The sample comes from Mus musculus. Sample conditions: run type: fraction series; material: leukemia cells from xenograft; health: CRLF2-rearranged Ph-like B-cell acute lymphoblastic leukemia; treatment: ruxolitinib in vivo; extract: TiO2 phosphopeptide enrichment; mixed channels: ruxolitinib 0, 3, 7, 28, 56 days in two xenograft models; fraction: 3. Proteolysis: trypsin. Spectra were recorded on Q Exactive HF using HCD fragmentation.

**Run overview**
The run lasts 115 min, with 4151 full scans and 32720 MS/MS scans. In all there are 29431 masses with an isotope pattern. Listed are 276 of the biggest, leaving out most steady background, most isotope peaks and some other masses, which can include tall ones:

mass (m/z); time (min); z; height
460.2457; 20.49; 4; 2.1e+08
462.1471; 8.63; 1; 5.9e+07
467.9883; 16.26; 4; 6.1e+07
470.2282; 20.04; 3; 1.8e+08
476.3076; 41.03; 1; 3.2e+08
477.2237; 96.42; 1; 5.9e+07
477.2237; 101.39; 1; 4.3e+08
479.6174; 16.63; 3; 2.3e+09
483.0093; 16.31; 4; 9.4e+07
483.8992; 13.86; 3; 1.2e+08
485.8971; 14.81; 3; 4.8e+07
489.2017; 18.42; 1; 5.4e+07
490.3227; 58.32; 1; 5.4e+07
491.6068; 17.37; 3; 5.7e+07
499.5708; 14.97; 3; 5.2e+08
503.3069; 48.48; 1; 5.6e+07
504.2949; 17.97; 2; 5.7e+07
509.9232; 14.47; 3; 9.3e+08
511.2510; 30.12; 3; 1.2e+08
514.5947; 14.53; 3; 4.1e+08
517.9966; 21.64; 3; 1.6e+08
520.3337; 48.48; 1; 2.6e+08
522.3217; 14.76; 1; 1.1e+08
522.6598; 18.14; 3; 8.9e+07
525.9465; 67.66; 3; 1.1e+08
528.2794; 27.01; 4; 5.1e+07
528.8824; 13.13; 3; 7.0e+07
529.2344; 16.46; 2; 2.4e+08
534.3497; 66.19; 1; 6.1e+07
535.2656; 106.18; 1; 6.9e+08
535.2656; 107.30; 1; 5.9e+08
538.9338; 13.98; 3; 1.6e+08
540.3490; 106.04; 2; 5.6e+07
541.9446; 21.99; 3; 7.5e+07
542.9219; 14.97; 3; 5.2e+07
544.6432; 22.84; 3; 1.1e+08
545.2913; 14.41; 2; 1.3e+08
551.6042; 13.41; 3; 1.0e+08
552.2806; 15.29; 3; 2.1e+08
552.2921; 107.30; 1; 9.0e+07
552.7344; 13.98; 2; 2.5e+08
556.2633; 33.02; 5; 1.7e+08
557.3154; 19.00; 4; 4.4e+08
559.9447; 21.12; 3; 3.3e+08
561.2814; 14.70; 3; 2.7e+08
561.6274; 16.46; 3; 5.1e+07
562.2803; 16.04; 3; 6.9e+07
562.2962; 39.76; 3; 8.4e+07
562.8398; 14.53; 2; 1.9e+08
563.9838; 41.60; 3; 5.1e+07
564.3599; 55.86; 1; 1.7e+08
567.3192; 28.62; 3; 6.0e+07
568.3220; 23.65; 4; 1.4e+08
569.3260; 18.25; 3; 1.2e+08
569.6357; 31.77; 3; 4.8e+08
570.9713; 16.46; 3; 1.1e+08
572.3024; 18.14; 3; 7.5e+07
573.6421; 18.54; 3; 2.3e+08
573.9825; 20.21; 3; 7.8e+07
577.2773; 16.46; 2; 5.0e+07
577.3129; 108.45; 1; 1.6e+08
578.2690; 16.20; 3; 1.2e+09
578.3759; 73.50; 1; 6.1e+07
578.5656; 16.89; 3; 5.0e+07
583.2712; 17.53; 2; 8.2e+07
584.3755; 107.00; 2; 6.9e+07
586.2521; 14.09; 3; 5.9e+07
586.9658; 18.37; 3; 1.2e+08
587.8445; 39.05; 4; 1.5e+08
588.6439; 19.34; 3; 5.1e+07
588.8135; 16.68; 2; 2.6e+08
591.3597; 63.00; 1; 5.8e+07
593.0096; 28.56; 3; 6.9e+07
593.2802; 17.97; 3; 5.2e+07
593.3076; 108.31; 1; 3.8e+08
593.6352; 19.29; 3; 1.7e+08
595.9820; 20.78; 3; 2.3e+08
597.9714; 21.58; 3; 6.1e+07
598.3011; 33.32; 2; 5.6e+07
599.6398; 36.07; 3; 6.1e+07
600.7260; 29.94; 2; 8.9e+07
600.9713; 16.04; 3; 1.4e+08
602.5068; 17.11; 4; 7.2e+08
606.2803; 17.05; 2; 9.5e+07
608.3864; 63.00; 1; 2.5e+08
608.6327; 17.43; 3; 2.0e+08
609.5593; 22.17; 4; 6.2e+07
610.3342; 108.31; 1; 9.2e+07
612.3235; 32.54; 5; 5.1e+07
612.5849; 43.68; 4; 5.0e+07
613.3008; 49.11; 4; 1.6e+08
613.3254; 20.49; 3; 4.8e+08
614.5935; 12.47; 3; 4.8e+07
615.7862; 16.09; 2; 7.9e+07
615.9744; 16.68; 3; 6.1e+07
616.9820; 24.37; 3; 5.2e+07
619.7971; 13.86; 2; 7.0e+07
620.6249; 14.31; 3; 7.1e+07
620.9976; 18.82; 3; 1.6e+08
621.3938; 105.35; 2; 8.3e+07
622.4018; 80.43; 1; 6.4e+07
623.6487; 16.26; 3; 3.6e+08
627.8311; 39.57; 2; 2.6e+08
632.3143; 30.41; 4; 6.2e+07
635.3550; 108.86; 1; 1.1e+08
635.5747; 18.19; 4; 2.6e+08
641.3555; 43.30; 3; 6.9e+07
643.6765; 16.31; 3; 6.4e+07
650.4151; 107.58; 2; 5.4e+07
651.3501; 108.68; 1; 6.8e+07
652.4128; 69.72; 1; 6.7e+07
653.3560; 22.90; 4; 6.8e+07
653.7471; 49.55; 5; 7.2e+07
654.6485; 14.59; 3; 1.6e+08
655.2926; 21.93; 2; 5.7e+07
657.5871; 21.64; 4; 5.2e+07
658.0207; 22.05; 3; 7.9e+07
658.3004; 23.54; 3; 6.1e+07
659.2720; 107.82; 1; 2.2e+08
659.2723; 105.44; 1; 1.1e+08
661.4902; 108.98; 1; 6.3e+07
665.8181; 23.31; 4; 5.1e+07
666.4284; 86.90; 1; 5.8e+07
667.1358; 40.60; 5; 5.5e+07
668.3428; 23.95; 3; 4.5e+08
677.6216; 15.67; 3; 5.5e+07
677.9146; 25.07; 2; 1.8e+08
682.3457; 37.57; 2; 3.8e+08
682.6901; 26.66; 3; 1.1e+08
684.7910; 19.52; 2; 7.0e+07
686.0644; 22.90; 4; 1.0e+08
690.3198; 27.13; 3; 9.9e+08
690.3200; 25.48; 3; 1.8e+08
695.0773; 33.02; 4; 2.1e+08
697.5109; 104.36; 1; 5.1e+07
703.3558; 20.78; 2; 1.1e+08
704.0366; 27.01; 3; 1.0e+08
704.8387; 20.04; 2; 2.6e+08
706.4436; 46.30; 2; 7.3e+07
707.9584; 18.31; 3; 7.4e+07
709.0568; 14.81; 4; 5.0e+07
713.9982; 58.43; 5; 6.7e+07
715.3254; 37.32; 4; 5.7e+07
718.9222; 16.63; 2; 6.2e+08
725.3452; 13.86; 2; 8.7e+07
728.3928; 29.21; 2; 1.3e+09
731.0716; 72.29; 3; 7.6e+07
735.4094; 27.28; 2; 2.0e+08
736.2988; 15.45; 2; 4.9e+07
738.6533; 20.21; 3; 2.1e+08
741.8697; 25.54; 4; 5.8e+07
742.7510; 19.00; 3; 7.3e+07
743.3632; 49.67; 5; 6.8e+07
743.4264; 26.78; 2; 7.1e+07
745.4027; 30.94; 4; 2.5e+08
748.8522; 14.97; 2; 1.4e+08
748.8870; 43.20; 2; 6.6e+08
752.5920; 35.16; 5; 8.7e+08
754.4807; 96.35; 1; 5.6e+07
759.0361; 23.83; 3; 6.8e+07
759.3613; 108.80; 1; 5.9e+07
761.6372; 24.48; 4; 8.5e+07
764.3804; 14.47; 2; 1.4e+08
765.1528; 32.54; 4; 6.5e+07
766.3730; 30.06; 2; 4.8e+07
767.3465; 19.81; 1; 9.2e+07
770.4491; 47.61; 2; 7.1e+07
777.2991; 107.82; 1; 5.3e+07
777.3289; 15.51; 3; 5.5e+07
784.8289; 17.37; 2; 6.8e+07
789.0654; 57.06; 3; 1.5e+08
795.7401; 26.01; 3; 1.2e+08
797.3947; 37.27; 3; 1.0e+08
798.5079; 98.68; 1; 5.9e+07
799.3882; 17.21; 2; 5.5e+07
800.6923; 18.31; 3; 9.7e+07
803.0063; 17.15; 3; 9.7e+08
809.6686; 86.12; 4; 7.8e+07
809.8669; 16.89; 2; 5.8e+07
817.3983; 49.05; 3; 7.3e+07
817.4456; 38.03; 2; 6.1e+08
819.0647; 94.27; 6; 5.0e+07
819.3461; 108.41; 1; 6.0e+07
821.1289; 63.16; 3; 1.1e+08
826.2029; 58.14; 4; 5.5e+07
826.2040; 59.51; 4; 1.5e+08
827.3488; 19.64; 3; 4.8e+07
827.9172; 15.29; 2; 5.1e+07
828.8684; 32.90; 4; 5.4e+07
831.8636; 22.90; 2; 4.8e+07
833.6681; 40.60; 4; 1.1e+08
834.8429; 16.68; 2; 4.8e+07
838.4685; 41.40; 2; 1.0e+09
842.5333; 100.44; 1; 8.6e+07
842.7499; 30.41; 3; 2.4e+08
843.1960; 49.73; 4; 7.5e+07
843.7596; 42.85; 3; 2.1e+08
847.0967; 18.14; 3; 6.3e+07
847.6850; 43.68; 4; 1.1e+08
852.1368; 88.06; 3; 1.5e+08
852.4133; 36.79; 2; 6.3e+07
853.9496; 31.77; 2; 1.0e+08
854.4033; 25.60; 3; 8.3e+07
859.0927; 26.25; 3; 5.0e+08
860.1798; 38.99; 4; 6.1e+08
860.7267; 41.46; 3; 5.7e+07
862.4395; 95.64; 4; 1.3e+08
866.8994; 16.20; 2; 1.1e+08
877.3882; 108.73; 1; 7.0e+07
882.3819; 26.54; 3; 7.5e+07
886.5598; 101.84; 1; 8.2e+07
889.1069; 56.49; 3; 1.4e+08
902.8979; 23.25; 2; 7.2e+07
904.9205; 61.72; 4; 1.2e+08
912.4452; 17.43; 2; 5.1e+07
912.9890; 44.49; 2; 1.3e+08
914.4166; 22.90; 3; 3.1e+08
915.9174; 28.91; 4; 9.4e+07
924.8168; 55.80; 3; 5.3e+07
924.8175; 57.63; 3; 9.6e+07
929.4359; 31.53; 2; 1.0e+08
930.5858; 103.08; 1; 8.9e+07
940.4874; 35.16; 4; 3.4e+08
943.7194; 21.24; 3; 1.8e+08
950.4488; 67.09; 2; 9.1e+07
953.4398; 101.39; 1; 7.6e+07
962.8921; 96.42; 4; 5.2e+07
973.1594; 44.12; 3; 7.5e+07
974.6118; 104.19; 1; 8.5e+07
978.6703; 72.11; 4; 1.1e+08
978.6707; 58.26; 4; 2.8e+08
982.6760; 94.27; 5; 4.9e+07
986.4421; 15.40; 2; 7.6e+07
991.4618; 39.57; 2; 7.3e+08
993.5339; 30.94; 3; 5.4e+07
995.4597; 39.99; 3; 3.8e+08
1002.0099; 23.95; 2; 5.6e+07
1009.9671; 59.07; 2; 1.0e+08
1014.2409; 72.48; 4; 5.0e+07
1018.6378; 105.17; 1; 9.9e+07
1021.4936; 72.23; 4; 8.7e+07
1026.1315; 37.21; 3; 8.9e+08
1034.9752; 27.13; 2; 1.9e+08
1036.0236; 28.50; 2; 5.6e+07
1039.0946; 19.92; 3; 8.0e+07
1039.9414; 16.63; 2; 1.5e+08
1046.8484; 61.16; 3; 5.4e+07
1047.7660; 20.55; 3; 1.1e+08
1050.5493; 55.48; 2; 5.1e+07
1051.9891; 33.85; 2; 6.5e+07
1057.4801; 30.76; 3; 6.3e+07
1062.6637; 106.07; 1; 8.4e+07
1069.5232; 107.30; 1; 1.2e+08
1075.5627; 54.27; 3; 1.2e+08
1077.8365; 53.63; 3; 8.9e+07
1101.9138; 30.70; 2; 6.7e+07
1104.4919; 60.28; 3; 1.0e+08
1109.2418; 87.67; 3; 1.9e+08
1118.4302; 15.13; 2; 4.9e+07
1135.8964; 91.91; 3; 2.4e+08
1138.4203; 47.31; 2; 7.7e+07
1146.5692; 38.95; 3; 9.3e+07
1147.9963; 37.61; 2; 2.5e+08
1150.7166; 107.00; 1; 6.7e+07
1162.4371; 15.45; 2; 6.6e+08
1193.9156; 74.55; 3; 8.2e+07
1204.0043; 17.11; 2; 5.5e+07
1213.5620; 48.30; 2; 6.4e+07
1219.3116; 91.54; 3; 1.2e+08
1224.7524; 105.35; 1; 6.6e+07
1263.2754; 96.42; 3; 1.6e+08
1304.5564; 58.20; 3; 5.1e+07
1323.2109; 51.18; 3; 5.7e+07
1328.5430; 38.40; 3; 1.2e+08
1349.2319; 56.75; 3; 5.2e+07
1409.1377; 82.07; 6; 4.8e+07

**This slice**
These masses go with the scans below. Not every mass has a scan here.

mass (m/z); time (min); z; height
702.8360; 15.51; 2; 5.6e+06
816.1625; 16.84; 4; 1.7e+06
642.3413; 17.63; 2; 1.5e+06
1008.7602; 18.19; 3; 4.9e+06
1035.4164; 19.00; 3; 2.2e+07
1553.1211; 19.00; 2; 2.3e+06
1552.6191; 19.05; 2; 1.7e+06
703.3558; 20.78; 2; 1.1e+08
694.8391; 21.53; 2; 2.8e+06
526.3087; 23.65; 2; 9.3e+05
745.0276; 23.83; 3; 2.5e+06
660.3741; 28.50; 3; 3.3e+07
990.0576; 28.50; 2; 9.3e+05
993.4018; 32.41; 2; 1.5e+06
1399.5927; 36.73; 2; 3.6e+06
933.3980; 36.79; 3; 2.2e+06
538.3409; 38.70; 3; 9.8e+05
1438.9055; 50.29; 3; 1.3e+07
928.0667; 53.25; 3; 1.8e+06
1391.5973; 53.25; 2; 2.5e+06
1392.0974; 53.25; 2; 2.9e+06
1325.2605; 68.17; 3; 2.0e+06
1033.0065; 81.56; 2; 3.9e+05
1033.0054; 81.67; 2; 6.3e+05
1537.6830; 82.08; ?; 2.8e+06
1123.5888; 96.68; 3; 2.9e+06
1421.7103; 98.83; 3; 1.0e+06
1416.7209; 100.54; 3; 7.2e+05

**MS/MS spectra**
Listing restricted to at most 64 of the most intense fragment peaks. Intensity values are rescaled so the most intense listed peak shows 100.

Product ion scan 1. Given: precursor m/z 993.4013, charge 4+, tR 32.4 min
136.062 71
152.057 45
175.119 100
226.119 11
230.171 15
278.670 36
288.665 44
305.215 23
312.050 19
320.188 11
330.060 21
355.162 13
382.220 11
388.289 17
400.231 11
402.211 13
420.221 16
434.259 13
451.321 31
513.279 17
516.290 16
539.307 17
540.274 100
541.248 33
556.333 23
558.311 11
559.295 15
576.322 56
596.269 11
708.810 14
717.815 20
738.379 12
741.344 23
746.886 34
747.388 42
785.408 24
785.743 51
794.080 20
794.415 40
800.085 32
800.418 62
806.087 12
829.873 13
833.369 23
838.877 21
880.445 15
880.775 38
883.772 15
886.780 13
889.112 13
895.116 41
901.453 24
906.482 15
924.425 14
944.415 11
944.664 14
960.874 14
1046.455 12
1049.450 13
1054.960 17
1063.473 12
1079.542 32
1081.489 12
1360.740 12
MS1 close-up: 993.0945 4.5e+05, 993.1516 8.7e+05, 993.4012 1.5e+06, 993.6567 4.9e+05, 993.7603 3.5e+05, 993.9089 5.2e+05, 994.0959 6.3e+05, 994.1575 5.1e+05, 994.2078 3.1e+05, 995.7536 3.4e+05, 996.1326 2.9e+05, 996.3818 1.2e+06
Likeliest peptide: [TMTpro]-RNAGSSSDGTEDS[Phospho]DFS[Phospho]TDLEHTDSSESDGTSRR at M+1 (0.30); alternatively [TMTpro]-RNAGSSSDGTEDS[Phospho]DFSTDLEHT[Phospho]DSSESDGTSRR at M+1 (0.25); alternatively [TMTpro]-RNAGSSSDGTEDS[Phospho]DFST[Phospho]DLEHTDSSESDGTSRR at M+1 (0.20)
Positional isomers that this scan does not fully resolve.
Interpreted peaks under the best match:
175.119 → y(1)
288.665 → y(5)++
305.215 → whole tag
402.211 → int GTSR
540.274 → b(8)++
541.248 → y(10)++
558.311 → y(5)-H2O
559.295 → y(5)-NH3
576.322 → y(5)
708.810 → y(13)-H2O++
717.815 → y(13)++
741.344 → b(12)++
829.873 → y(15)-H2O++
833.369 → b(14)-H3PO4++
838.877 → y(15)++
1054.960 → y(19)-H3PO4++
1063.473 → y(10)-H2O
1079.542 → b(8)
1081.489 → y(10)

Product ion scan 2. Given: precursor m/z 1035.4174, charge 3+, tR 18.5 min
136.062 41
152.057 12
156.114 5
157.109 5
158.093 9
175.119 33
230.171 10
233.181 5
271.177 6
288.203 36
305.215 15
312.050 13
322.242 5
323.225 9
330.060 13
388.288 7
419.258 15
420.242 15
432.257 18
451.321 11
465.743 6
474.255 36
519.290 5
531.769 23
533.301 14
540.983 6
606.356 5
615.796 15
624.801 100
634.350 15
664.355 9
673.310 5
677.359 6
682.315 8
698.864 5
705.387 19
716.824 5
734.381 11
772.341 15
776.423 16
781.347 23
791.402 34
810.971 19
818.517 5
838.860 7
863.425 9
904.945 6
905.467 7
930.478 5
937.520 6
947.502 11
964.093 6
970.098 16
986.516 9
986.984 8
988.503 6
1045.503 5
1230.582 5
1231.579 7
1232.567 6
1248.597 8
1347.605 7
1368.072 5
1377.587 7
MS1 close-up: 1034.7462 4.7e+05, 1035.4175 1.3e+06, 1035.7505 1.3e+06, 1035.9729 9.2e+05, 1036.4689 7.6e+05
Likeliest peptide: [TMTpro]-NNTAADT[Phospho]EDEES[Phospho]DGEDRGGGTSGSLR (0.95)
Interpreted peaks:
157.109 → y(1)-H2O
158.093 → y(1)-NH3
175.119 → y(1)
271.177 → y(2)-NH3
288.203 → y(2)
305.215 → whole tag
419.258 → b(1)
432.257 → y(4)
465.743 → y(10)-NH3++
474.255 → y(10)++
519.290 → y(5)
531.769 → y(11)++
533.301 → b(2)
606.356 → a(3)
615.796 → y(13)-H2O++
624.801 → y(13)++
634.350 → b(3)
673.310 → y(14)-H2O++
677.359 → y(7)
682.315 → y(14)++
705.387 → b(4)
716.824 → y(15)-H3PO4++
734.381 → y(8)
776.423 → b(5)
781.347 → y(16)-H3PO4++
791.402 → y(9)
930.478 → y(10)-NH3
947.502 → y(10)
1045.503 → y(11)-NH3
1230.582 → y(13)-H2O
1231.579 → y(13)-NH3
1248.597 → y(13)
1347.605 → b(10)-H3PO4

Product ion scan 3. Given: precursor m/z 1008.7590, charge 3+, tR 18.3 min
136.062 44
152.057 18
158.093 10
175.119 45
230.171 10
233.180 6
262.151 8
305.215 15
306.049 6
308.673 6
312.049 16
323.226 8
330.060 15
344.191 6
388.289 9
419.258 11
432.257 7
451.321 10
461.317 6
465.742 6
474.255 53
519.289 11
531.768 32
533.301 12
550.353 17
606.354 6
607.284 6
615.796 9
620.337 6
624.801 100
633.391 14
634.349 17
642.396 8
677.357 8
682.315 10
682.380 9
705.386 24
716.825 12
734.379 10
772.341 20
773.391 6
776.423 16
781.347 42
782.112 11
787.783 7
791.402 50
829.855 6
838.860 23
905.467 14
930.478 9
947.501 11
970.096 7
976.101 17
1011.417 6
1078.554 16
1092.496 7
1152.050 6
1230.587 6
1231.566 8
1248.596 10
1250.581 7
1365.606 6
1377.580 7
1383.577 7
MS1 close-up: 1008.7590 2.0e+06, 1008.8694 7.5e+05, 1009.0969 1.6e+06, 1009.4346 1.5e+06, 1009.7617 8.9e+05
Compared with scan 2, this peptide measures about 79.98 Da lighter. The peaks in common include scan 2's y(8), y(9), y(10), y(10)++, y(11)++, y(13), y(13)++ and y(14)++.
Likeliest peptide: [TMTpro]-NNTAADTEDEES[Phospho]DGEDRGGGTSGSLR (0.90); alternatively [TMTpro]-NNTAADTEEDES[Phospho]DGEDRGGGTSGSLR (0.05)
The order of two neighbouring residues is in doubt.
Interpreted peaks under the best match:
158.093 → y(1)-NH3
175.119 → y(1)
305.215 → whole tag
419.258 → b(1)
432.257 → y(4)
465.742 → y(10)-NH3++
474.255 → y(10)++
519.289 → y(5)
531.768 → y(11)++
533.301 → b(2)
606.354 → a(3)
615.796 → y(13)-H2O++
620.337 → y(6)
624.801 → y(13)++
634.349 → b(3)
677.357 → y(7)
682.315 → y(14)++
705.386 → b(4)
716.825 → y(15)-H3PO4++
734.379 → y(8)
773.391 → y(9)-H2O
776.423 → b(5)
781.347 → y(16)-H3PO4++
791.402 → y(9)
930.478 → y(10)-NH3
947.501 → y(10)
976.101 → precursor-H3PO4+++
1230.587 → y(13)-H2O
1231.566 → y(13)-NH3
1248.596 → y(13)
1365.606 → b(10)

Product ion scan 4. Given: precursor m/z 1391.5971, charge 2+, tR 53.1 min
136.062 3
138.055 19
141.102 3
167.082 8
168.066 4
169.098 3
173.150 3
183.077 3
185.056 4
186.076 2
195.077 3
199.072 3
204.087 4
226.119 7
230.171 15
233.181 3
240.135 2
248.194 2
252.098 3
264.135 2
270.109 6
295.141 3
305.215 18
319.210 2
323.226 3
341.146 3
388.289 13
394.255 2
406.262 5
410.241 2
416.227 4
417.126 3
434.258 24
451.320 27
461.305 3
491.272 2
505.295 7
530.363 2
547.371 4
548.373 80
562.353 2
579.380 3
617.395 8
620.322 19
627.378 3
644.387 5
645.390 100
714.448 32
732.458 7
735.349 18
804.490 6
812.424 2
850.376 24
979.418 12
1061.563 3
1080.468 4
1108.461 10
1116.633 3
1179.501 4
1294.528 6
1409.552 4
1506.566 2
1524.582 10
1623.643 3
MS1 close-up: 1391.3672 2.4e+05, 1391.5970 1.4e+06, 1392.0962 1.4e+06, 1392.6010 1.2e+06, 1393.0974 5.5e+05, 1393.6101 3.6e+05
Likeliest peptide: [TMTpro]-EADDDEEADDDVSEMPS[Phospho]PK[TMTpro] (0.99)
Interpreted peaks:
305.215 → whole tag
406.262 → a(1)
417.126 → int ADDD
434.258 → b(1)
451.320 → y(1)
505.295 → b(2)
530.363 → y(2)-H2O
548.373 → y(2)
617.395 → y(3)-H3PO4
620.322 → b(3)
714.448 → y(4)-H3PO4
735.349 → b(4)
812.424 → y(4)
850.376 → b(5)
979.418 → b(6)
1061.563 → y(7)-H3PO4
1080.468 → a(7)
1108.461 → b(7)
1179.501 → b(8)
1294.528 → b(9)
1409.552 → b(10)
1506.566 → b(11)-H2O
1524.582 → b(11)
1623.643 → b(12)

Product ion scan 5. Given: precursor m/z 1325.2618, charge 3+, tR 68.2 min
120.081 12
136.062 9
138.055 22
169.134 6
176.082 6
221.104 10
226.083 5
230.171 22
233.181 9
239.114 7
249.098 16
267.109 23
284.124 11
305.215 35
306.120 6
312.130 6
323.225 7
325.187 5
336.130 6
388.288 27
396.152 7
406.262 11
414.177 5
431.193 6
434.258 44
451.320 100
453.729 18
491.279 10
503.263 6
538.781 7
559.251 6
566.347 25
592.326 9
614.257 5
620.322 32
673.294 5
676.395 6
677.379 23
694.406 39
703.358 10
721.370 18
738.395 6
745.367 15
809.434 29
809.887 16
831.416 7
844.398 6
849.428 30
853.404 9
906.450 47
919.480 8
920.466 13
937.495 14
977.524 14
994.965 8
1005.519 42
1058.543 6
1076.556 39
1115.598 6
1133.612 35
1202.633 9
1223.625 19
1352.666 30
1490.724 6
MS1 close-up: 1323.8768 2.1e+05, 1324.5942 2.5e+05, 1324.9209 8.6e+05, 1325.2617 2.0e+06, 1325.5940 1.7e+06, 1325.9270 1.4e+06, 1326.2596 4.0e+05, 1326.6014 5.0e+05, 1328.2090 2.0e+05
Likeliest peptide: [TMTpro]-EGETQS[Phospho]GTFEHESQSDFQNSQSPVQEQDK[TMTpro] at M+2 (0.90)
Interpreted peaks:
120.081 → imm F
305.215 → whole tag
325.187 → int PVQ
396.152 → int EHE
406.262 → a(1)
414.177 → int FEH
434.258 → b(1)
451.320 → y(1)
491.279 → b(2)
566.347 → y(2)
592.326 → a(3)
620.322 → b(3)
676.395 → y(3)-H2O
677.379 → y(3)-NH3
694.406 → y(3)
703.358 → b(4)-H2O
721.370 → b(4)
831.416 → b(5)-H2O
849.428 → b(5)

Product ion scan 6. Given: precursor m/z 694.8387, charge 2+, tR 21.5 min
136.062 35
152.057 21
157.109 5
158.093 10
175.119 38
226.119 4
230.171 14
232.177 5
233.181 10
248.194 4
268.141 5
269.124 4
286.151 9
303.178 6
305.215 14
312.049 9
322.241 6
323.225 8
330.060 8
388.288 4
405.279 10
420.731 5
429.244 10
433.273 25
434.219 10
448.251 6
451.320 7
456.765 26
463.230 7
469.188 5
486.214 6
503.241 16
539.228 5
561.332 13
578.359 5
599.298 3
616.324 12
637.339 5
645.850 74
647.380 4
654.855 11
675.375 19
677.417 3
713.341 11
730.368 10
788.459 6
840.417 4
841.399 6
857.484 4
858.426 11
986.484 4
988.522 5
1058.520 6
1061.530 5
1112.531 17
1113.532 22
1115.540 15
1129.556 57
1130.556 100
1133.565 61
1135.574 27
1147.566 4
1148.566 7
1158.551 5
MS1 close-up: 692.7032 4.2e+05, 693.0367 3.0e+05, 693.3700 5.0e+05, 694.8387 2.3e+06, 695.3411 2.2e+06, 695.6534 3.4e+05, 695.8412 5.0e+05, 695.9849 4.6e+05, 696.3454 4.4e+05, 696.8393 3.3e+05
Likeliest peptide: [TMTpro]-QQNIS[Phospho]MQR (0.99)
Interpreted peaks:
157.109 → y(1)-H2O
158.093 → y(1)-NH3
175.119 → y(1)
286.151 → y(2)-NH3
303.178 → y(2)
305.215 → whole tag
405.279 → a(1)
433.273 → b(1)
434.219 → y(3)
503.241 → y(4)-H3PO4
561.332 → b(2)
616.324 → y(5)-H3PO4
645.850 → precursor-H3PO4++
647.380 → a(3)
675.375 → b(3)
730.368 → y(6)-H3PO4
788.459 → b(4)
857.484 → b(5)-H3PO4
858.426 → y(7)-H3PO4
988.522 → b(6)-H3PO4

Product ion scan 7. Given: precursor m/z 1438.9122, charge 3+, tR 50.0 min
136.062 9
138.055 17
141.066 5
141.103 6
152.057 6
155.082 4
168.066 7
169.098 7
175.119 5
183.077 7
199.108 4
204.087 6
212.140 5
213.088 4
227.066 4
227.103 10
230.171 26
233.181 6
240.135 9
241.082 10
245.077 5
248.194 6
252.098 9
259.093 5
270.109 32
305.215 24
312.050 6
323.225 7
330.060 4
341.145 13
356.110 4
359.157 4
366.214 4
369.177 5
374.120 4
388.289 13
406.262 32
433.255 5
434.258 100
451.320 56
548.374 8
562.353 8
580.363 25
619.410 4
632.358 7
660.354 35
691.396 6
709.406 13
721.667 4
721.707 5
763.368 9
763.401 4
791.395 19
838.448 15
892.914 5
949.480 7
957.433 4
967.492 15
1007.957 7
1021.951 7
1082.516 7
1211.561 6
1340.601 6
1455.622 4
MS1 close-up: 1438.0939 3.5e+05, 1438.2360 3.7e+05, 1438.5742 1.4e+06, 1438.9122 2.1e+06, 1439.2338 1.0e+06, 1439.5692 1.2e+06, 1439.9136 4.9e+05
Likeliest peptide: [TMTpro]-EPEMPGPREES[Phospho]EEEEEDDEDDDEEDEEEEK[TMTpro] at M+2 (0.90)
Interpreted peaks:
155.082 → int PG
199.108 → int PE-CO
227.066 → int ED-H2O
227.103 → int PE
241.082 → int EE-H2O
245.077 → int ED
259.093 → int EE
305.215 → whole tag
356.110 → int EED-H2O
374.120 → int EED
406.262 → a(1)
434.258 → b(1)
451.320 → y(1)
562.353 → y(2)-H2O
580.363 → y(2)
632.358 → a(3)
660.354 → b(3)
691.396 → y(3)-H2O
709.406 → y(3)
763.368 → b(11)-H3PO4++
763.401 → a(4)
791.395 → b(4)
838.448 → y(4)
949.480 → y(5)-H2O
967.492 → y(5)
1082.516 → y(6)
1211.561 → y(7)
1340.601 → y(8)
1455.622 → y(9)

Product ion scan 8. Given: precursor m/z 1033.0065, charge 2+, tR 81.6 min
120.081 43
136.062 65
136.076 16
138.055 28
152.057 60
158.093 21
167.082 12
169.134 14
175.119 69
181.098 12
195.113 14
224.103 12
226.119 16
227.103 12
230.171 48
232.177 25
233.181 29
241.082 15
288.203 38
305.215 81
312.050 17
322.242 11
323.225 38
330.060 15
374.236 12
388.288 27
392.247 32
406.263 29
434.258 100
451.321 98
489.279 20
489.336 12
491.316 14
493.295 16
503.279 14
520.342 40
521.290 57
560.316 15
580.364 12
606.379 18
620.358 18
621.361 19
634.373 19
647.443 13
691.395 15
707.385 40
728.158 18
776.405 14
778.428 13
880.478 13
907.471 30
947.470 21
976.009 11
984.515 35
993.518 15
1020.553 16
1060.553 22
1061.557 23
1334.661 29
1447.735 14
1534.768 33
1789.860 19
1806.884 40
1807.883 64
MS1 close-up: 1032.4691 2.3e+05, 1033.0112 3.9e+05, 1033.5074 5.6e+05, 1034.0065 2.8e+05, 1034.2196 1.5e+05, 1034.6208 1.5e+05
Likeliest peptide: [TMTpro]-ESIGSELGNS[Phospho]FASNIR (0.99)
Interpreted peaks:
120.081 → imm F
158.093 → y(1)-NH3
175.119 → y(1)
288.203 → y(2)
305.215 → whole tag
406.263 → a(1)
434.258 → b(1)
489.279 → y(4)
493.295 → a(2)
503.279 → b(2)-H2O
521.290 → b(2)
560.316 → y(5)
606.379 → a(3)
634.373 → b(3)
691.395 → b(4)
707.385 → y(6)
776.405 → y(7)-H3PO4
778.428 → b(5)
907.471 → b(6)
947.470 → y(9)-H3PO4
1020.553 → b(7)
1060.553 → y(10)-H3PO4
1061.557 → y(10)-H3PO4 isotope

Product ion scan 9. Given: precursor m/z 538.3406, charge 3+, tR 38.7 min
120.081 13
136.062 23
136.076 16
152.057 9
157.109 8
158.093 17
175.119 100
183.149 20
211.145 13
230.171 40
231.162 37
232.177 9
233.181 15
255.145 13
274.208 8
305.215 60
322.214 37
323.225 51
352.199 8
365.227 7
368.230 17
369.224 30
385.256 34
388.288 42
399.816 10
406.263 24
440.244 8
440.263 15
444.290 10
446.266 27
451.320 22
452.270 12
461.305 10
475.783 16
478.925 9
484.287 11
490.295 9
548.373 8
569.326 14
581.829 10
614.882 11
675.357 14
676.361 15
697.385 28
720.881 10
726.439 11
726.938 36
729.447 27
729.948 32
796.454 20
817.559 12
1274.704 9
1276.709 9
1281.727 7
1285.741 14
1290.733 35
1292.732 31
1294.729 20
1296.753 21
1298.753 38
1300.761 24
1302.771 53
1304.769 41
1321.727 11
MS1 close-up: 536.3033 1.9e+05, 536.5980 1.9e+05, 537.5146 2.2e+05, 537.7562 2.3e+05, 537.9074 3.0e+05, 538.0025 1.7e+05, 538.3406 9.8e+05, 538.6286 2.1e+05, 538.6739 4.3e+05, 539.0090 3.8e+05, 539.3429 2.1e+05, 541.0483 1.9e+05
Likeliest peptide: [TMTpro]-TYQVK[TMTpro]PIR (0.99)
Interpreted peaks:
136.076 → imm Y
157.109 → y(1)-H2O
158.093 → y(1)-NH3
175.119 → y(1)
305.215 → whole tag
368.230 → y(3)-NH3
385.256 → y(3)
406.263 → b(1)
569.326 → b(2)
614.882 → b(5)++
697.385 → b(3)
796.454 → b(4)
817.559 → y(4)

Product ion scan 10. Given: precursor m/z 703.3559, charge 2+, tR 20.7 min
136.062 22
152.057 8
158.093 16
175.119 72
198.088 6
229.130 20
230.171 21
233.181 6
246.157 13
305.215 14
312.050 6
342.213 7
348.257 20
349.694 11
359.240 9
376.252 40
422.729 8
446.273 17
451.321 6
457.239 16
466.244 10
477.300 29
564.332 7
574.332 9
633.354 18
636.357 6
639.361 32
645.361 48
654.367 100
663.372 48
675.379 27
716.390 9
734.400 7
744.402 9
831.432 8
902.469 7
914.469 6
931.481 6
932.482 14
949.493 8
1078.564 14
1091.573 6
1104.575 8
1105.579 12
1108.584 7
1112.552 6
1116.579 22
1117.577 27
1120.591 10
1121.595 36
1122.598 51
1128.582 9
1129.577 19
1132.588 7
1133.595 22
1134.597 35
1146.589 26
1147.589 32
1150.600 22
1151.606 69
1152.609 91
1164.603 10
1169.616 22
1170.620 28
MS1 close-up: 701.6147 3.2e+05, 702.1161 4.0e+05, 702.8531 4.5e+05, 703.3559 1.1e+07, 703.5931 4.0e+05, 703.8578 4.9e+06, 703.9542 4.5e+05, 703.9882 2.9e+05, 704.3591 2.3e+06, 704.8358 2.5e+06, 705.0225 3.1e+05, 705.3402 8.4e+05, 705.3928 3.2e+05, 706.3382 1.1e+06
Likeliest peptide: [TMTpro]-ATSS[Phospho]TQSLAR (0.98)
Interpreted peaks:
158.093 → y(1)-NH3
175.119 → y(1)
229.130 → y(2)-NH3
246.157 → y(2)
305.215 → whole tag
342.213 → y(3)-NH3
348.257 → a(1)
359.240 → y(3)
376.252 → b(1)
446.273 → y(4)
477.300 → b(2)
564.332 → b(3)
574.332 → y(5)
633.354 → b(4)-H3PO4
654.367 → precursor-H3PO4++
675.379 → y(6)
734.400 → b(5)-H3PO4
744.402 → y(7)-H3PO4
831.432 → y(8)-H3PO4
932.482 → y(9)-H3PO4
949.493 → b(7)-H3PO4

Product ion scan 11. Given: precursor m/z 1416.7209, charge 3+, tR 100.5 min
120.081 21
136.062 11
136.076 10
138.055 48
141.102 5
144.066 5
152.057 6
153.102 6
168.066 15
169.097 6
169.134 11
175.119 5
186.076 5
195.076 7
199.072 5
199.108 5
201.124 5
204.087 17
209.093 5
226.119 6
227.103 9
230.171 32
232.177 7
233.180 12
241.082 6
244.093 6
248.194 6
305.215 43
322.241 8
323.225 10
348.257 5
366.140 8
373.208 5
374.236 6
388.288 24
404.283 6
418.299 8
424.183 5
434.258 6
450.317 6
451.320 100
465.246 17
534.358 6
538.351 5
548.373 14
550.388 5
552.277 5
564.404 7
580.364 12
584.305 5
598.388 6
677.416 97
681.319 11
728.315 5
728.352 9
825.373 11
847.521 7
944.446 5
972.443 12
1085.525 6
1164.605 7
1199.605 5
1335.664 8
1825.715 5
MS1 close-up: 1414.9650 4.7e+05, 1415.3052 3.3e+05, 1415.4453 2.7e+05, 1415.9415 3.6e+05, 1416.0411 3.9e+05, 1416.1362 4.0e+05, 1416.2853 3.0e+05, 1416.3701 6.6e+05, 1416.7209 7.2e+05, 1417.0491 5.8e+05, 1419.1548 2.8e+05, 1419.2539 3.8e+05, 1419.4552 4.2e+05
Likeliest peptide: [TMTpro]-C[Carbamidomethyl]SEGSFLLTTFPRPVTVEPMDQLDDEEGLPEK[TMTpro] at M+3 (0.90)
Interpreted peaks:
120.081 → imm F
305.215 → whole tag
451.320 → y(1)
465.246 → b(1)
552.277 → b(2)
580.364 → y(2)
677.416 → y(3)
681.319 → b(3)
825.373 → b(5)
847.521 → y(5)
944.446 → a(6)
972.443 → b(6)
1085.525 → b(7)
1335.664 → y(9)

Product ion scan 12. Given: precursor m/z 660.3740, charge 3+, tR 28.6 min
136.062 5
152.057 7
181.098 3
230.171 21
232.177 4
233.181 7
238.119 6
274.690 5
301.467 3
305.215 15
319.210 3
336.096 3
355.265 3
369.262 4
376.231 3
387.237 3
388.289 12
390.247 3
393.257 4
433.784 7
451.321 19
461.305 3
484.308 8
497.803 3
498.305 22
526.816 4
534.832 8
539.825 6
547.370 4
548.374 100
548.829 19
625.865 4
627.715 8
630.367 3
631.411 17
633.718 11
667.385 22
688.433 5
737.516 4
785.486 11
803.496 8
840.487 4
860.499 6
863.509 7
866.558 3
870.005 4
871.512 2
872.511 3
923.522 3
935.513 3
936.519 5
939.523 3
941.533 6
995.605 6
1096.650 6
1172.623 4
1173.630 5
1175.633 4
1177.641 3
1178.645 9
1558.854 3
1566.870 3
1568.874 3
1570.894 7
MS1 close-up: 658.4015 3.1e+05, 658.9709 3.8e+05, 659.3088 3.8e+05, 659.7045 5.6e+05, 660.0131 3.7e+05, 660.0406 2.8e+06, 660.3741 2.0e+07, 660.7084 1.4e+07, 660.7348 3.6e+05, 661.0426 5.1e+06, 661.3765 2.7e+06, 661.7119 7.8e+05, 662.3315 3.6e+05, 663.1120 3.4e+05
Likeliest peptide: [TMTpro]-K[TMTpro]EETPGT[Phospho]PK[TMTpro] (0.99)
Interpreted peaks:
274.690 → y(2)++
305.215 → whole tag
336.096 → int PGT[Phospho]
369.262 → b(1)++
433.784 → b(2)++
451.321 → y(1)
498.305 → b(3)++
539.825 → b(4)-H2O++
548.374 → y(2)
548.829 → b(4)++
625.865 → b(6)++
627.715 → precursor-H3PO4+++
631.411 → y(3)-H3PO4
667.385 → b(7)-H3PO4++
688.433 → y(4)-H3PO4
737.516 → b(1)
785.486 → y(5)-H3PO4
866.558 → b(2)
995.605 → b(3)
1096.650 → b(4)

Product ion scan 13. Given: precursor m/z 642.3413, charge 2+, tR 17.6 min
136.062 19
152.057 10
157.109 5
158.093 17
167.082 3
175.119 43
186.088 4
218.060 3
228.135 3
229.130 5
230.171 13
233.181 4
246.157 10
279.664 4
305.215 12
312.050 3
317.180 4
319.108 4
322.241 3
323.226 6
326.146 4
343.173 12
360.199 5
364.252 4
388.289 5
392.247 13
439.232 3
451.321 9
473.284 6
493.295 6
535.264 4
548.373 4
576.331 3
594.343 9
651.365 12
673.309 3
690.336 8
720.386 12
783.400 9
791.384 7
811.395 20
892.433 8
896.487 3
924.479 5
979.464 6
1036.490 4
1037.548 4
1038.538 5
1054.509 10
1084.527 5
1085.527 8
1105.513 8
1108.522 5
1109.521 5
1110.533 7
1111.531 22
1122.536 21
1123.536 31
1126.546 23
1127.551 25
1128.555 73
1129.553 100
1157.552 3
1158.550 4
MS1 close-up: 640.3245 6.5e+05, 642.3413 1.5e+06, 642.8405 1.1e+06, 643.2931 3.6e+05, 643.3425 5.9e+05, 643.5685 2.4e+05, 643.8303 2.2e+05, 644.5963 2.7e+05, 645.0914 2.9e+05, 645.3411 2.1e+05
Likeliest peptide: [TMTpro]-STTGC[Carbamidomethyl]LNAR (0.99)
Interpreted peaks:
157.109 → y(1)-H2O
158.093 → y(1)-NH3
175.119 → y(1)
229.130 → y(2)-NH3
246.157 → y(2)
305.215 → whole tag
319.108 → int TGC[Carbamidomethyl]
343.173 → y(3)-NH3
360.199 → y(3)
364.252 → a(1)
392.247 → b(1)
473.284 → y(4)
493.295 → b(2)
576.331 → b(3)-H2O
594.343 → b(3)
651.365 → b(4)
673.309 → y(6)-NH3
690.336 → y(6)
783.400 → a(5)
791.384 → y(7)
811.395 → b(5)
892.433 → y(8)
896.487 → a(6)
924.479 → b(6)

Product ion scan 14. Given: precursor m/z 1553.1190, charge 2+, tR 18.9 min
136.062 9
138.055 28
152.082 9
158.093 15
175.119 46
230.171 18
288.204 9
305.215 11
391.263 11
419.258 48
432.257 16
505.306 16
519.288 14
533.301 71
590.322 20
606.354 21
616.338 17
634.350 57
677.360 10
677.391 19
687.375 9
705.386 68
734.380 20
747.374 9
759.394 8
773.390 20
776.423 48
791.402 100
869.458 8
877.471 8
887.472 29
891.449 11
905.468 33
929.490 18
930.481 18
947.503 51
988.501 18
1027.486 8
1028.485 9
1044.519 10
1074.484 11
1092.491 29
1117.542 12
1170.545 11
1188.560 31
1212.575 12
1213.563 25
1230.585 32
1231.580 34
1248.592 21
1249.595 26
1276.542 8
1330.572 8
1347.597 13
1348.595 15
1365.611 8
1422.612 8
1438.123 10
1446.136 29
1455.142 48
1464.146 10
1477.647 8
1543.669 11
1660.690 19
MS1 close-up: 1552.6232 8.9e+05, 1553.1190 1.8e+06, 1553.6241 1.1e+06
Likeliest peptide: [TMTpro]-NNTAADT[Phospho]EDEES[Phospho]DGEDRGGGTSGSLR at M+1 (0.99)
Interpreted peaks:
158.093 → y(1)-NH3
175.119 → y(1)
288.204 → y(2)
305.215 → whole tag
391.263 → a(1)
419.258 → b(1)
432.257 → y(4)
505.306 → a(2)
519.288 → y(5)
533.301 → b(2)
606.354 → a(3)
616.338 → b(3)-H2O
634.350 → b(3)
677.360 → y(7)
677.391 → a(4)
687.375 → b(4)-H2O
705.386 → b(4)
734.380 → y(8)
759.394 → b(5)-NH3
773.390 → y(9)-H2O
776.423 → b(5)
791.402 → y(9)
891.449 → b(6)
929.490 → y(10)-H2O
930.481 → y(10)-NH3
947.503 → y(10)
1044.519 → y(11)-H2O
1230.585 → y(13)-H2O
1231.580 → y(13)-H2O isotope
1248.592 → y(13)
1249.595 → y(13) isotope
1347.597 → b(10)-H3PO4
1348.595 → b(10)-H3PO4 isotope

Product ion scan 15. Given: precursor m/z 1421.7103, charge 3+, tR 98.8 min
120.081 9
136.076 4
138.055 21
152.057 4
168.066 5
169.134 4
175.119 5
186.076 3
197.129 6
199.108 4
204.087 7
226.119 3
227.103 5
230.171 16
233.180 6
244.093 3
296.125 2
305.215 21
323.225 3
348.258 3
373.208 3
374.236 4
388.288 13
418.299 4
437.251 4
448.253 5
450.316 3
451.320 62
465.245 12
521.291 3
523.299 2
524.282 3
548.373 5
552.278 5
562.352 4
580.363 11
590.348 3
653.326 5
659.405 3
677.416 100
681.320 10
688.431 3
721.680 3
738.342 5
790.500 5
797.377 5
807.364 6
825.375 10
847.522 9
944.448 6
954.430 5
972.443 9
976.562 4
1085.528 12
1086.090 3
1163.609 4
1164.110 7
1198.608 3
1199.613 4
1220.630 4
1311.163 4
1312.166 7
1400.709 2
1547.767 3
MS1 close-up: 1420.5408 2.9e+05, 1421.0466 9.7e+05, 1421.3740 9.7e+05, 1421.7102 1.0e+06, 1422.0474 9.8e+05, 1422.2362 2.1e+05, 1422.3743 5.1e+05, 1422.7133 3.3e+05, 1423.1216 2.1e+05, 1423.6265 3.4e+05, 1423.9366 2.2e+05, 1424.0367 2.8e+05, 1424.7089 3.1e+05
Likeliest peptide: [TMTpro]-C[Carbamidomethyl]SEGSFLLTTFPRPVTVEPM[Oxidation]DQLDDEEGLPEK[TMTpro] at M+2 (0.55); alternatively [TMTpro]-C[Carbamidomethyl]SEGSFLLTTFPRPVTVEPM[Oxidation]DQ[Deamidated]LDDEEGLPEK[TMTpro] at M+1 (0.35)
Deamidation and a 13C precursor both add about 1 Da.
Interpreted peaks under the best match:
120.081 → imm F
169.134 → int PV-CO
197.129 → int PV
199.108 → int EP-CO
227.103 → int EP
244.093 → int DQ
305.215 → whole tag
437.251 → a(1)
451.320 → y(1)
465.245 → b(1)
524.282 → a(2)
552.278 → b(2)
562.352 → y(2)-H2O
580.363 → y(2)
653.326 → a(3)
659.405 → y(3)-H2O
677.416 → y(3)
681.320 → b(3)
738.342 → b(4)
790.500 → y(4)
797.377 → a(5)
807.364 → b(5)-H2O
825.375 → b(5)
847.522 → y(5)
944.448 → a(6)
954.430 → b(6)-H2O
972.443 → b(6)
976.562 → y(6)
1085.528 → b(7)
1163.609 → b(18)++
1164.110 → b(18)++ isotope
1198.608 → b(8)
1199.613 → b(8) isotope
1220.630 → y(8)
1400.709 → b(10)
1547.767 → b(11)

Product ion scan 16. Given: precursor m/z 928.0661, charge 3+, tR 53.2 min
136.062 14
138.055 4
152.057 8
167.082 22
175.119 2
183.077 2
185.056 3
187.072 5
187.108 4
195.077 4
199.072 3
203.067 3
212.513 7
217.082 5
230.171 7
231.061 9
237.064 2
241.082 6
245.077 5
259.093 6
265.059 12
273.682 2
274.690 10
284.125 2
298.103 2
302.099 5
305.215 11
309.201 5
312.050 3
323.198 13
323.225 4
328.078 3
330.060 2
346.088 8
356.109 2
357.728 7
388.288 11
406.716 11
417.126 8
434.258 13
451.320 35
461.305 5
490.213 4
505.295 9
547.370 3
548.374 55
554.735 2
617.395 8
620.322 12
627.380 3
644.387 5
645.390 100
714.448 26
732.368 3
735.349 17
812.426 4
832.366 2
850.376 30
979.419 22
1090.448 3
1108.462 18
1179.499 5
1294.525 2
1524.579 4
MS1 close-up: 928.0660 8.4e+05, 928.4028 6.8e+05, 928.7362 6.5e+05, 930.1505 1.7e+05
Same neutral mass as scan 4, at another charge and at about the same time. Recurring here: that scan's b(6), b(7), b(8), b(9), b(11), y(1), y(2) and y(4).
Likeliest peptide: [TMTpro]-EADDDEEADDDVSEMPS[Phospho]PK[TMTpro] (0.99)
Interpreted peaks:
187.072 → int AD
187.108 → int VS
199.072 → int SE-H2O
203.067 → int DD-CO
217.082 → int SE
231.061 → int DD
237.064 → int PS[Phospho]-CO
241.082 → int EE-H2O
245.077 → int DE
259.093 → int EE
265.059 → int PS[Phospho]
274.690 → y(2)++
302.099 → int ADD
305.215 → whole tag
309.201 → y(3)-H3PO4++
346.088 → int DDD
357.728 → y(4)-H3PO4++
406.716 → y(4)++
417.126 → int ADDD
434.258 → b(1)
451.320 → y(1)
505.295 → b(2)
548.374 → y(2)
617.395 → y(3)-H3PO4
620.322 → b(3)
714.448 → y(4)-H3PO4
735.349 → b(4)
812.426 → y(4)
832.366 → b(5)-H2O
850.376 → b(5)
979.419 → b(6)
1090.448 → b(7)-H2O
1108.462 → b(7)
1179.499 → b(8)
1294.525 → b(9)
1524.579 → b(11)

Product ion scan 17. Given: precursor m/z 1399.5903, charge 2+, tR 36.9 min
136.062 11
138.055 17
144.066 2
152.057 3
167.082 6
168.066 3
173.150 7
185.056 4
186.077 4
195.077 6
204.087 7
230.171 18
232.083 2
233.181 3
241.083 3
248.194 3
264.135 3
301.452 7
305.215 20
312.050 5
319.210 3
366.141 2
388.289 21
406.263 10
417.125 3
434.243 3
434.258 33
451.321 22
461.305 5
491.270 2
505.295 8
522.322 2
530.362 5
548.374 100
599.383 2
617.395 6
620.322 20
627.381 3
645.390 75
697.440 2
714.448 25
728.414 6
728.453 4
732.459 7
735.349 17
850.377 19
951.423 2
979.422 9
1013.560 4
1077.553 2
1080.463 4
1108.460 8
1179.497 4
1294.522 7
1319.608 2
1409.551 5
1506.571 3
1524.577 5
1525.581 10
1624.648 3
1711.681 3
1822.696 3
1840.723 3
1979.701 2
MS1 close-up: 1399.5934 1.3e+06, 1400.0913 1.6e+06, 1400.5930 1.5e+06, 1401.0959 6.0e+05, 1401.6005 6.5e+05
Against scan 4, the neutral mass is about 15.99 Da heavier. Shared peaks include that scan's b(6), b(7), b(8), b(9), b(10), b(11), y(1) and y(2).
Likeliest peptide: [TMTpro]-EADDDEEADDDVSEM[Oxidation]PS[Phospho]PK[TMTpro] (0.90); alternatively [TMTpro]-EADDDEEADDDVS[Phospho]EM[Oxidation]PSPK[TMTpro] (0.05)
Positional isomers that this scan does not fully resolve.
Interpreted peaks under the best match:
305.215 → whole tag
406.263 → a(1)
417.125 → int ADDD
434.258 → b(1)
451.321 → y(1)
505.295 → b(2)
530.362 → y(2)-H2O
548.374 → y(2)
617.395 → y(3)-H3PO4
620.322 → b(3)
714.448 → y(4)-H3PO4
735.349 → b(4)
850.377 → b(5)
951.423 → a(6)
979.422 → b(6)
1077.553 → y(7)-H3PO4
1080.463 → a(7)
1108.460 → b(7)
1179.497 → b(8)
1294.522 → b(9)
1409.551 → b(10)
1506.571 → b(11)-H2O
1524.577 → b(11)

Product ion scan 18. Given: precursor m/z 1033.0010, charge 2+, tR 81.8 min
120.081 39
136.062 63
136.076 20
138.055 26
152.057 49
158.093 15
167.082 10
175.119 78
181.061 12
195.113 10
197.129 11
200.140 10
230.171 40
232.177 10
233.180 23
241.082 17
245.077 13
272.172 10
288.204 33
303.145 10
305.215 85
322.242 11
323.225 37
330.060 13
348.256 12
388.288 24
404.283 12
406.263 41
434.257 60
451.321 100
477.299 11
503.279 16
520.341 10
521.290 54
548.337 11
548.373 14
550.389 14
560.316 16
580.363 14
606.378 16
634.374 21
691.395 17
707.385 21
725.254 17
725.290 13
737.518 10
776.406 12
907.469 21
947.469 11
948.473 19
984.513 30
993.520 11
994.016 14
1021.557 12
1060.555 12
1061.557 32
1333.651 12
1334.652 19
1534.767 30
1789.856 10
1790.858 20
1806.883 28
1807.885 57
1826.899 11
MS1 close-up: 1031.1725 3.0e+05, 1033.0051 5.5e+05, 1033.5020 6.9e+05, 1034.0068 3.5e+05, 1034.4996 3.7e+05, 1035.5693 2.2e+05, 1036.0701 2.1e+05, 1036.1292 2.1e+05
The same precursor as scan 8 and at about the same time. Recurring here: that scan's b(2), b(3), b(4), b(6), y(1), y(2), y(5) and y(6).
Likeliest peptide: [TMTpro]-ESIGSELGNS[Phospho]FASNIR (0.99)
Interpreted peaks:
120.081 → imm F
158.093 → y(1)-NH3
175.119 → y(1)
288.204 → y(2)
305.215 → whole tag
406.263 → a(1)
434.257 → b(1)
503.279 → b(2)-H2O
521.290 → b(2)
560.316 → y(5)
606.378 → a(3)
634.374 → b(3)
691.395 → b(4)
707.385 → y(6)
776.406 → y(7)-H3PO4
907.469 → b(6)
947.469 → y(9)-H3PO4
1060.555 → y(10)-H3PO4
1333.651 → y(13)-H3PO4
1334.652 → y(13)-H3PO4 isotope

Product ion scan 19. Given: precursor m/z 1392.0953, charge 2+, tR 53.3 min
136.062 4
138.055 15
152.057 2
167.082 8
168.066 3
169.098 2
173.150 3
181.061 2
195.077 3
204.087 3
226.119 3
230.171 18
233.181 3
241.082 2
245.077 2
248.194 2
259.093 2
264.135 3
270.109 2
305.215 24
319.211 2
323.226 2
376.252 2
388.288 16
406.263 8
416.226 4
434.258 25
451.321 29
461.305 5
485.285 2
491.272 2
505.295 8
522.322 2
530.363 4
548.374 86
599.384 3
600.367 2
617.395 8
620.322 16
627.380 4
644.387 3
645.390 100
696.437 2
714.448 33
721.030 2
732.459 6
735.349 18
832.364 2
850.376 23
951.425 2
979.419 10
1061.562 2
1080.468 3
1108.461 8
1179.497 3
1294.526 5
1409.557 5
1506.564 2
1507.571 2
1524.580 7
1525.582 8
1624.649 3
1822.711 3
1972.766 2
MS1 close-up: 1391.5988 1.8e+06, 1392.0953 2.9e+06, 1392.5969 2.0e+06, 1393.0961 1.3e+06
Likeliest peptide: [TMTpro]-EADDDEEADDDVSEMPS[Phospho]PK[TMTpro] at M+1 (0.90); alternatively [TMTpro]-EADDDEEADDDVS[Phospho]EMPSPK[TMTpro] at M+1 (0.10)
Positional isomers that this scan does not fully resolve.
Interpreted peaks under the best match:
241.082 → int EE-H2O
245.077 → int DE
259.093 → int EE
305.215 → whole tag
406.263 → a(1)
434.258 → b(1)
451.321 → y(1)
505.295 → b(2)
530.363 → y(2)-H2O
548.374 → y(2)
617.395 → y(3)-H3PO4
620.322 → b(3)
714.448 → y(4)-H3PO4
735.349 → b(4)
832.364 → b(5)-H2O
850.376 → b(5)
951.425 → a(6)
979.419 → b(6)
1061.562 → y(7)-H3PO4
1080.468 → a(7)
1108.461 → b(7)
1179.497 → b(8)
1294.526 → b(9)
1409.557 → b(10)
1506.564 → b(11)-H2O
1507.571 → b(11)-H2O isotope
1524.580 → b(11)
1525.582 → b(11) isotope

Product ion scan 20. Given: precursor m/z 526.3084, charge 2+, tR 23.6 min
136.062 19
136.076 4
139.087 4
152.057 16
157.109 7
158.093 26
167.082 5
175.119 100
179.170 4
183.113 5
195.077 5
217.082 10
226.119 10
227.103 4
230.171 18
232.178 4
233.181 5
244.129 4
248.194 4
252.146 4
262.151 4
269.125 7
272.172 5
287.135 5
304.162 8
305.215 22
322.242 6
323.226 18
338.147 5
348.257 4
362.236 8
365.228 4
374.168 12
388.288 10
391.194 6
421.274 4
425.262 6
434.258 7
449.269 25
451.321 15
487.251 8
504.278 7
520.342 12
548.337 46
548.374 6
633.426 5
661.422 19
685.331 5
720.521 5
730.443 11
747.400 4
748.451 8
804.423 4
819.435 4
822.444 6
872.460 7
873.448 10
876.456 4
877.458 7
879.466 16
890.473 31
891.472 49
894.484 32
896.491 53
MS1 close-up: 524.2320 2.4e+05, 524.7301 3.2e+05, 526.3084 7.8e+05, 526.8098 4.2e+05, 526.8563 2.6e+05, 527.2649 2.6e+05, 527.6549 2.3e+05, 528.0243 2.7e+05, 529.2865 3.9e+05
Likeliest peptide: [TMTpro]-GSVLSER (0.99)
Interpreted peaks:
157.109 → y(1)-H2O
158.093 → y(1)-NH3
175.119 → y(1)
244.129 → y(4)-NH3++
287.135 → y(2)-NH3
304.162 → y(2)
305.215 → whole tag
362.236 → b(1)
374.168 → y(3)-NH3
391.194 → y(3)
421.274 → a(2)
449.269 → b(2)
487.251 → y(4)-NH3
504.278 → y(4)
520.342 → a(3)
548.337 → b(3)
633.426 → a(4)
661.422 → b(4)
730.443 → b(5)-H2O
748.451 → b(5)

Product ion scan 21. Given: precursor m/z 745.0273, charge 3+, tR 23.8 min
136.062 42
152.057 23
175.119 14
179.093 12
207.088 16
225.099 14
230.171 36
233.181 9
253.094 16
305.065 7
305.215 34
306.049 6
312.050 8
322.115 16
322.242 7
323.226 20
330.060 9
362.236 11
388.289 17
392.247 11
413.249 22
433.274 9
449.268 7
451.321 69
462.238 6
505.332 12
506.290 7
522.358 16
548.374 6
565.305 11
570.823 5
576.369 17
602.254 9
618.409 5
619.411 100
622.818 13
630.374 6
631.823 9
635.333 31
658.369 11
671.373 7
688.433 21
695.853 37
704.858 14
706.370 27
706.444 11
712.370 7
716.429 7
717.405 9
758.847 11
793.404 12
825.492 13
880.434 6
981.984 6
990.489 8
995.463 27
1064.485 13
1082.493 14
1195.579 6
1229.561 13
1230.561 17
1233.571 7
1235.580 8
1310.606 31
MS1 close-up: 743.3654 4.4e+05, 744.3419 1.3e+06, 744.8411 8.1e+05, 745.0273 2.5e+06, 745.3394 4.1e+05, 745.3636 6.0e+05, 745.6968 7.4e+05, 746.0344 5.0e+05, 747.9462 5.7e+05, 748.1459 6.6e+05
Likeliest peptide: [TMTpro]-GSGEASSDSIDHS[Phospho]PAK[TMTpro] (0.99)
Interpreted peaks:
225.099 → int DH-CO
253.094 → int DH
305.065 → int HS[Phospho]
305.215 → whole tag
362.236 → b(1)
413.249 → y(5)-H3PO4++
449.268 → b(2)
451.321 → y(1)
462.238 → y(5)++
505.332 → y(2)-NH3
506.290 → b(3)
522.358 → y(2)
570.823 → y(8)-H3PO4++
619.411 → y(3)
635.333 → b(4)
688.433 → y(4)-H3PO4
706.370 → b(5)
712.370 → precursor-H3PO4+++
758.847 → b(13)-H3PO4++
793.404 → b(6)
825.492 → y(5)-H3PO4
880.434 → b(7)
995.463 → b(8)
1064.485 → b(9)-H2O
1082.493 → b(9)
1195.579 → b(10)
1310.606 → b(11)

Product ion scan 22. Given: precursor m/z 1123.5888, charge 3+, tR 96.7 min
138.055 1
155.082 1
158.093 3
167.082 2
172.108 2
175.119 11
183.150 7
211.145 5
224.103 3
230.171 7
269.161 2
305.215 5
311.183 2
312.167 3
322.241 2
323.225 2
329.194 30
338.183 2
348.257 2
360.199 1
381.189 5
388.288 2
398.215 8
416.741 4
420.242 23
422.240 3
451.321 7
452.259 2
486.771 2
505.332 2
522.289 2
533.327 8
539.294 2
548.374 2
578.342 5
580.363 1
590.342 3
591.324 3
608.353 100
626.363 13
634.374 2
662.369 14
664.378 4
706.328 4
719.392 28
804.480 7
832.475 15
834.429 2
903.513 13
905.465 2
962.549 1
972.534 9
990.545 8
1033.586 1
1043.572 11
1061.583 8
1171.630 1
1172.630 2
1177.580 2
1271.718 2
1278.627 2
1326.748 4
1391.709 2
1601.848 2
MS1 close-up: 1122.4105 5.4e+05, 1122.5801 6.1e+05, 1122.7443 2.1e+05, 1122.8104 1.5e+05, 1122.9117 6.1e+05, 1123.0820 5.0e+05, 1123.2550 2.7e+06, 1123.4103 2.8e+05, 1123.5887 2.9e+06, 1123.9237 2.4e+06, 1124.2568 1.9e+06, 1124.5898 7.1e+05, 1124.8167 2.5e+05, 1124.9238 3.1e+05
Likeliest peptide: [TMTpro]-DLEGLASAPIITGSQADGGK[TMTpro]GDPLS[Phospho]PGR at M+1 (0.95); alternatively [TMTpro]-DLEGLASAPIITGSQ[Deamidated]ADGGK[TMTpro]GDPLS[Phospho]PGR (0.05)
Deamidation and a 13C precursor both add about 1 Da.
Interpreted peaks under the best match:
155.082 → int PG
158.093 → y(1)-NH3
175.119 → y(1)
183.150 → int PI-CO
211.145 → int PI
305.215 → whole tag
311.183 → y(3)-H2O
312.167 → y(3)-NH3
329.194 → y(3)
398.215 → y(4)-H3PO4
420.242 → b(1)
505.332 → a(2)
533.327 → b(2)
608.353 → y(6)-H3PO4
634.374 → a(3)
662.369 → b(3)
706.328 → y(6)
719.392 → b(4)
804.480 → a(5)
832.475 → b(5)
903.513 → b(6)
962.549 → a(7)
972.534 → b(7)-H2O
990.545 → b(7)
1033.586 → a(8)
1043.572 → b(8)-H2O
1061.583 → b(8)
1271.718 → b(10)
1326.748 → y(11)-H3PO4

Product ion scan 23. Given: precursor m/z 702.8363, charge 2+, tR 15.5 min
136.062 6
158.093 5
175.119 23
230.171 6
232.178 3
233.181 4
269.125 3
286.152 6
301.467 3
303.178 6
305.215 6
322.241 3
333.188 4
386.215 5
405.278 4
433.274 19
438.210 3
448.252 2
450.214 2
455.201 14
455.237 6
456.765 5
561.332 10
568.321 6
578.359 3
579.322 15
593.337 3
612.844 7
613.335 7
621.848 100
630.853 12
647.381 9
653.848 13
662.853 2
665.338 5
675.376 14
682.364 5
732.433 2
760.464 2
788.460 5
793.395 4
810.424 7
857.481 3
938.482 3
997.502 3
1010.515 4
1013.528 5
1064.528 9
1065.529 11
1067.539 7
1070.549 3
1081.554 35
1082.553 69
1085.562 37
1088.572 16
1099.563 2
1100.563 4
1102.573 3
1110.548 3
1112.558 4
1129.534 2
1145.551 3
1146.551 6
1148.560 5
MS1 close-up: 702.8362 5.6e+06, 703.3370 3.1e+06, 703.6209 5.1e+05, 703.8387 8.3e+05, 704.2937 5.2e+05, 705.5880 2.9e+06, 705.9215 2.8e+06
Compared with scan 6, the neutral mass is about 16.00 Da heavier. Shared peaks include that scan's b(1), b(2), b(3), b(4), y(1) and y(2). Shifted by that mass: that scan's y(3) to 450.214.
Likeliest peptide: [TMTpro]-QQNIS[Phospho]M[Oxidation]QR (0.99)
Interpreted peaks:
158.093 → y(1)-NH3
175.119 → y(1)
286.152 → y(2)-NH3
303.178 → y(2)
305.215 → whole tag
386.215 → y(3)-CH4SO
405.278 → a(1)
433.274 → b(1)
450.214 → y(3)
561.332 → b(2)
647.381 → a(3)
653.848 → precursor-H3PO4++
675.376 → b(3)
760.464 → a(4)
788.460 → b(4)
857.481 → b(5)-H3PO4

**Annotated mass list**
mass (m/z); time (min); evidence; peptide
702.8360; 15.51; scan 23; [TMTpro]-QQNIS[Phospho]M[Oxidation]QR
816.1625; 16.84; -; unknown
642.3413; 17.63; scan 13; [TMTpro]-STTGC[Carbamidomethyl]LNAR
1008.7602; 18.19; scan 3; [TMTpro]-NNTAADTEDEES[Phospho]DGEDRGGGTSGSLR
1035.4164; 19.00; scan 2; [TMTpro]-NNTAADT[Phospho]EDEES[Phospho]DGEDRGGGTSGSLR
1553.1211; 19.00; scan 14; [TMTpro]-NNTAADT[Phospho]EDEES[Phospho]DGEDRGGGTSGSLR at M+1
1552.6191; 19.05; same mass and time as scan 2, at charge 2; [TMTpro]-NNTAADT[Phospho]EDEES[Phospho]DGEDRGGGTSGSLR
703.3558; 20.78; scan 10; [TMTpro]-ATSS[Phospho]TQSLAR
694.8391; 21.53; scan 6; [TMTpro]-QQNIS[Phospho]MQR
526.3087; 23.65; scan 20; [TMTpro]-GSVLSER
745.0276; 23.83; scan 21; [TMTpro]-GSGEASSDSIDHS[Phospho]PAK[TMTpro]
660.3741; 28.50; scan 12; [TMTpro]-K[TMTpro]EETPGT[Phospho]PK[TMTpro]
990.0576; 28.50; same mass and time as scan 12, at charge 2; [TMTpro]-K[TMTpro]EETPGT[Phospho]PK[TMTpro]
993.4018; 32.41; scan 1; [TMTpro]-RNAGSSSDGTEDS[Phospho]DFS[Phospho]TDLEHTDSSESDGTSRR at M+1 (only a guess)
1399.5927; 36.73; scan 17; [TMTpro]-EADDDEEADDDVSEM[Oxidation]PS[Phospho]PK[TMTpro] (site uncertain)
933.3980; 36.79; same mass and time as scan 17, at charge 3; [TMTpro]-EADDDEEADDDVSEM[Oxidation]PS[Phospho]PK[TMTpro] (site uncertain)
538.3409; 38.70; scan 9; [TMTpro]-TYQVK[TMTpro]PIR
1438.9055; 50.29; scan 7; [TMTpro]-EPEMPGPREES[Phospho]EEEEEDDEDDDEEDEEEEK[TMTpro] at M+2
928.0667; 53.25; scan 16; [TMTpro]-EADDDEEADDDVSEMPS[Phospho]PK[TMTpro]
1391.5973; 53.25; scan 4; [TMTpro]-EADDDEEADDDVSEMPS[Phospho]PK[TMTpro]
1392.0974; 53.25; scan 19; [TMTpro]-EADDDEEADDDVSEMPS[Phospho]PK[TMTpro] at M+1 (site uncertain)
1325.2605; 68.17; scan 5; [TMTpro]-EGETQS[Phospho]GTFEHESQSDFQNSQSPVQEQDK[TMTpro] at M+2
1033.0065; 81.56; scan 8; [TMTpro]-ESIGSELGNS[Phospho]FASNIR
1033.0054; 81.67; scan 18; [TMTpro]-ESIGSELGNS[Phospho]FASNIR
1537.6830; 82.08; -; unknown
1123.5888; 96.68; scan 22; [TMTpro]-DLEGLASAPIITGSQADGGK[TMTpro]GDPLS[Phospho]PGR at M+1
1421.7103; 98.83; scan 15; [TMTpro]-C[Carbamidomethyl]SEGSFLLTTFPRPVTVEPM[Oxidation]DQLDDEEGLPEK[TMTpro] at M+2 (uncertain)
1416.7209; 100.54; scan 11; [TMTpro]-C[Carbamidomethyl]SEGSFLLTTFPRPVTVEPMDQLDDEEGLPEK[TMTpro] at M+3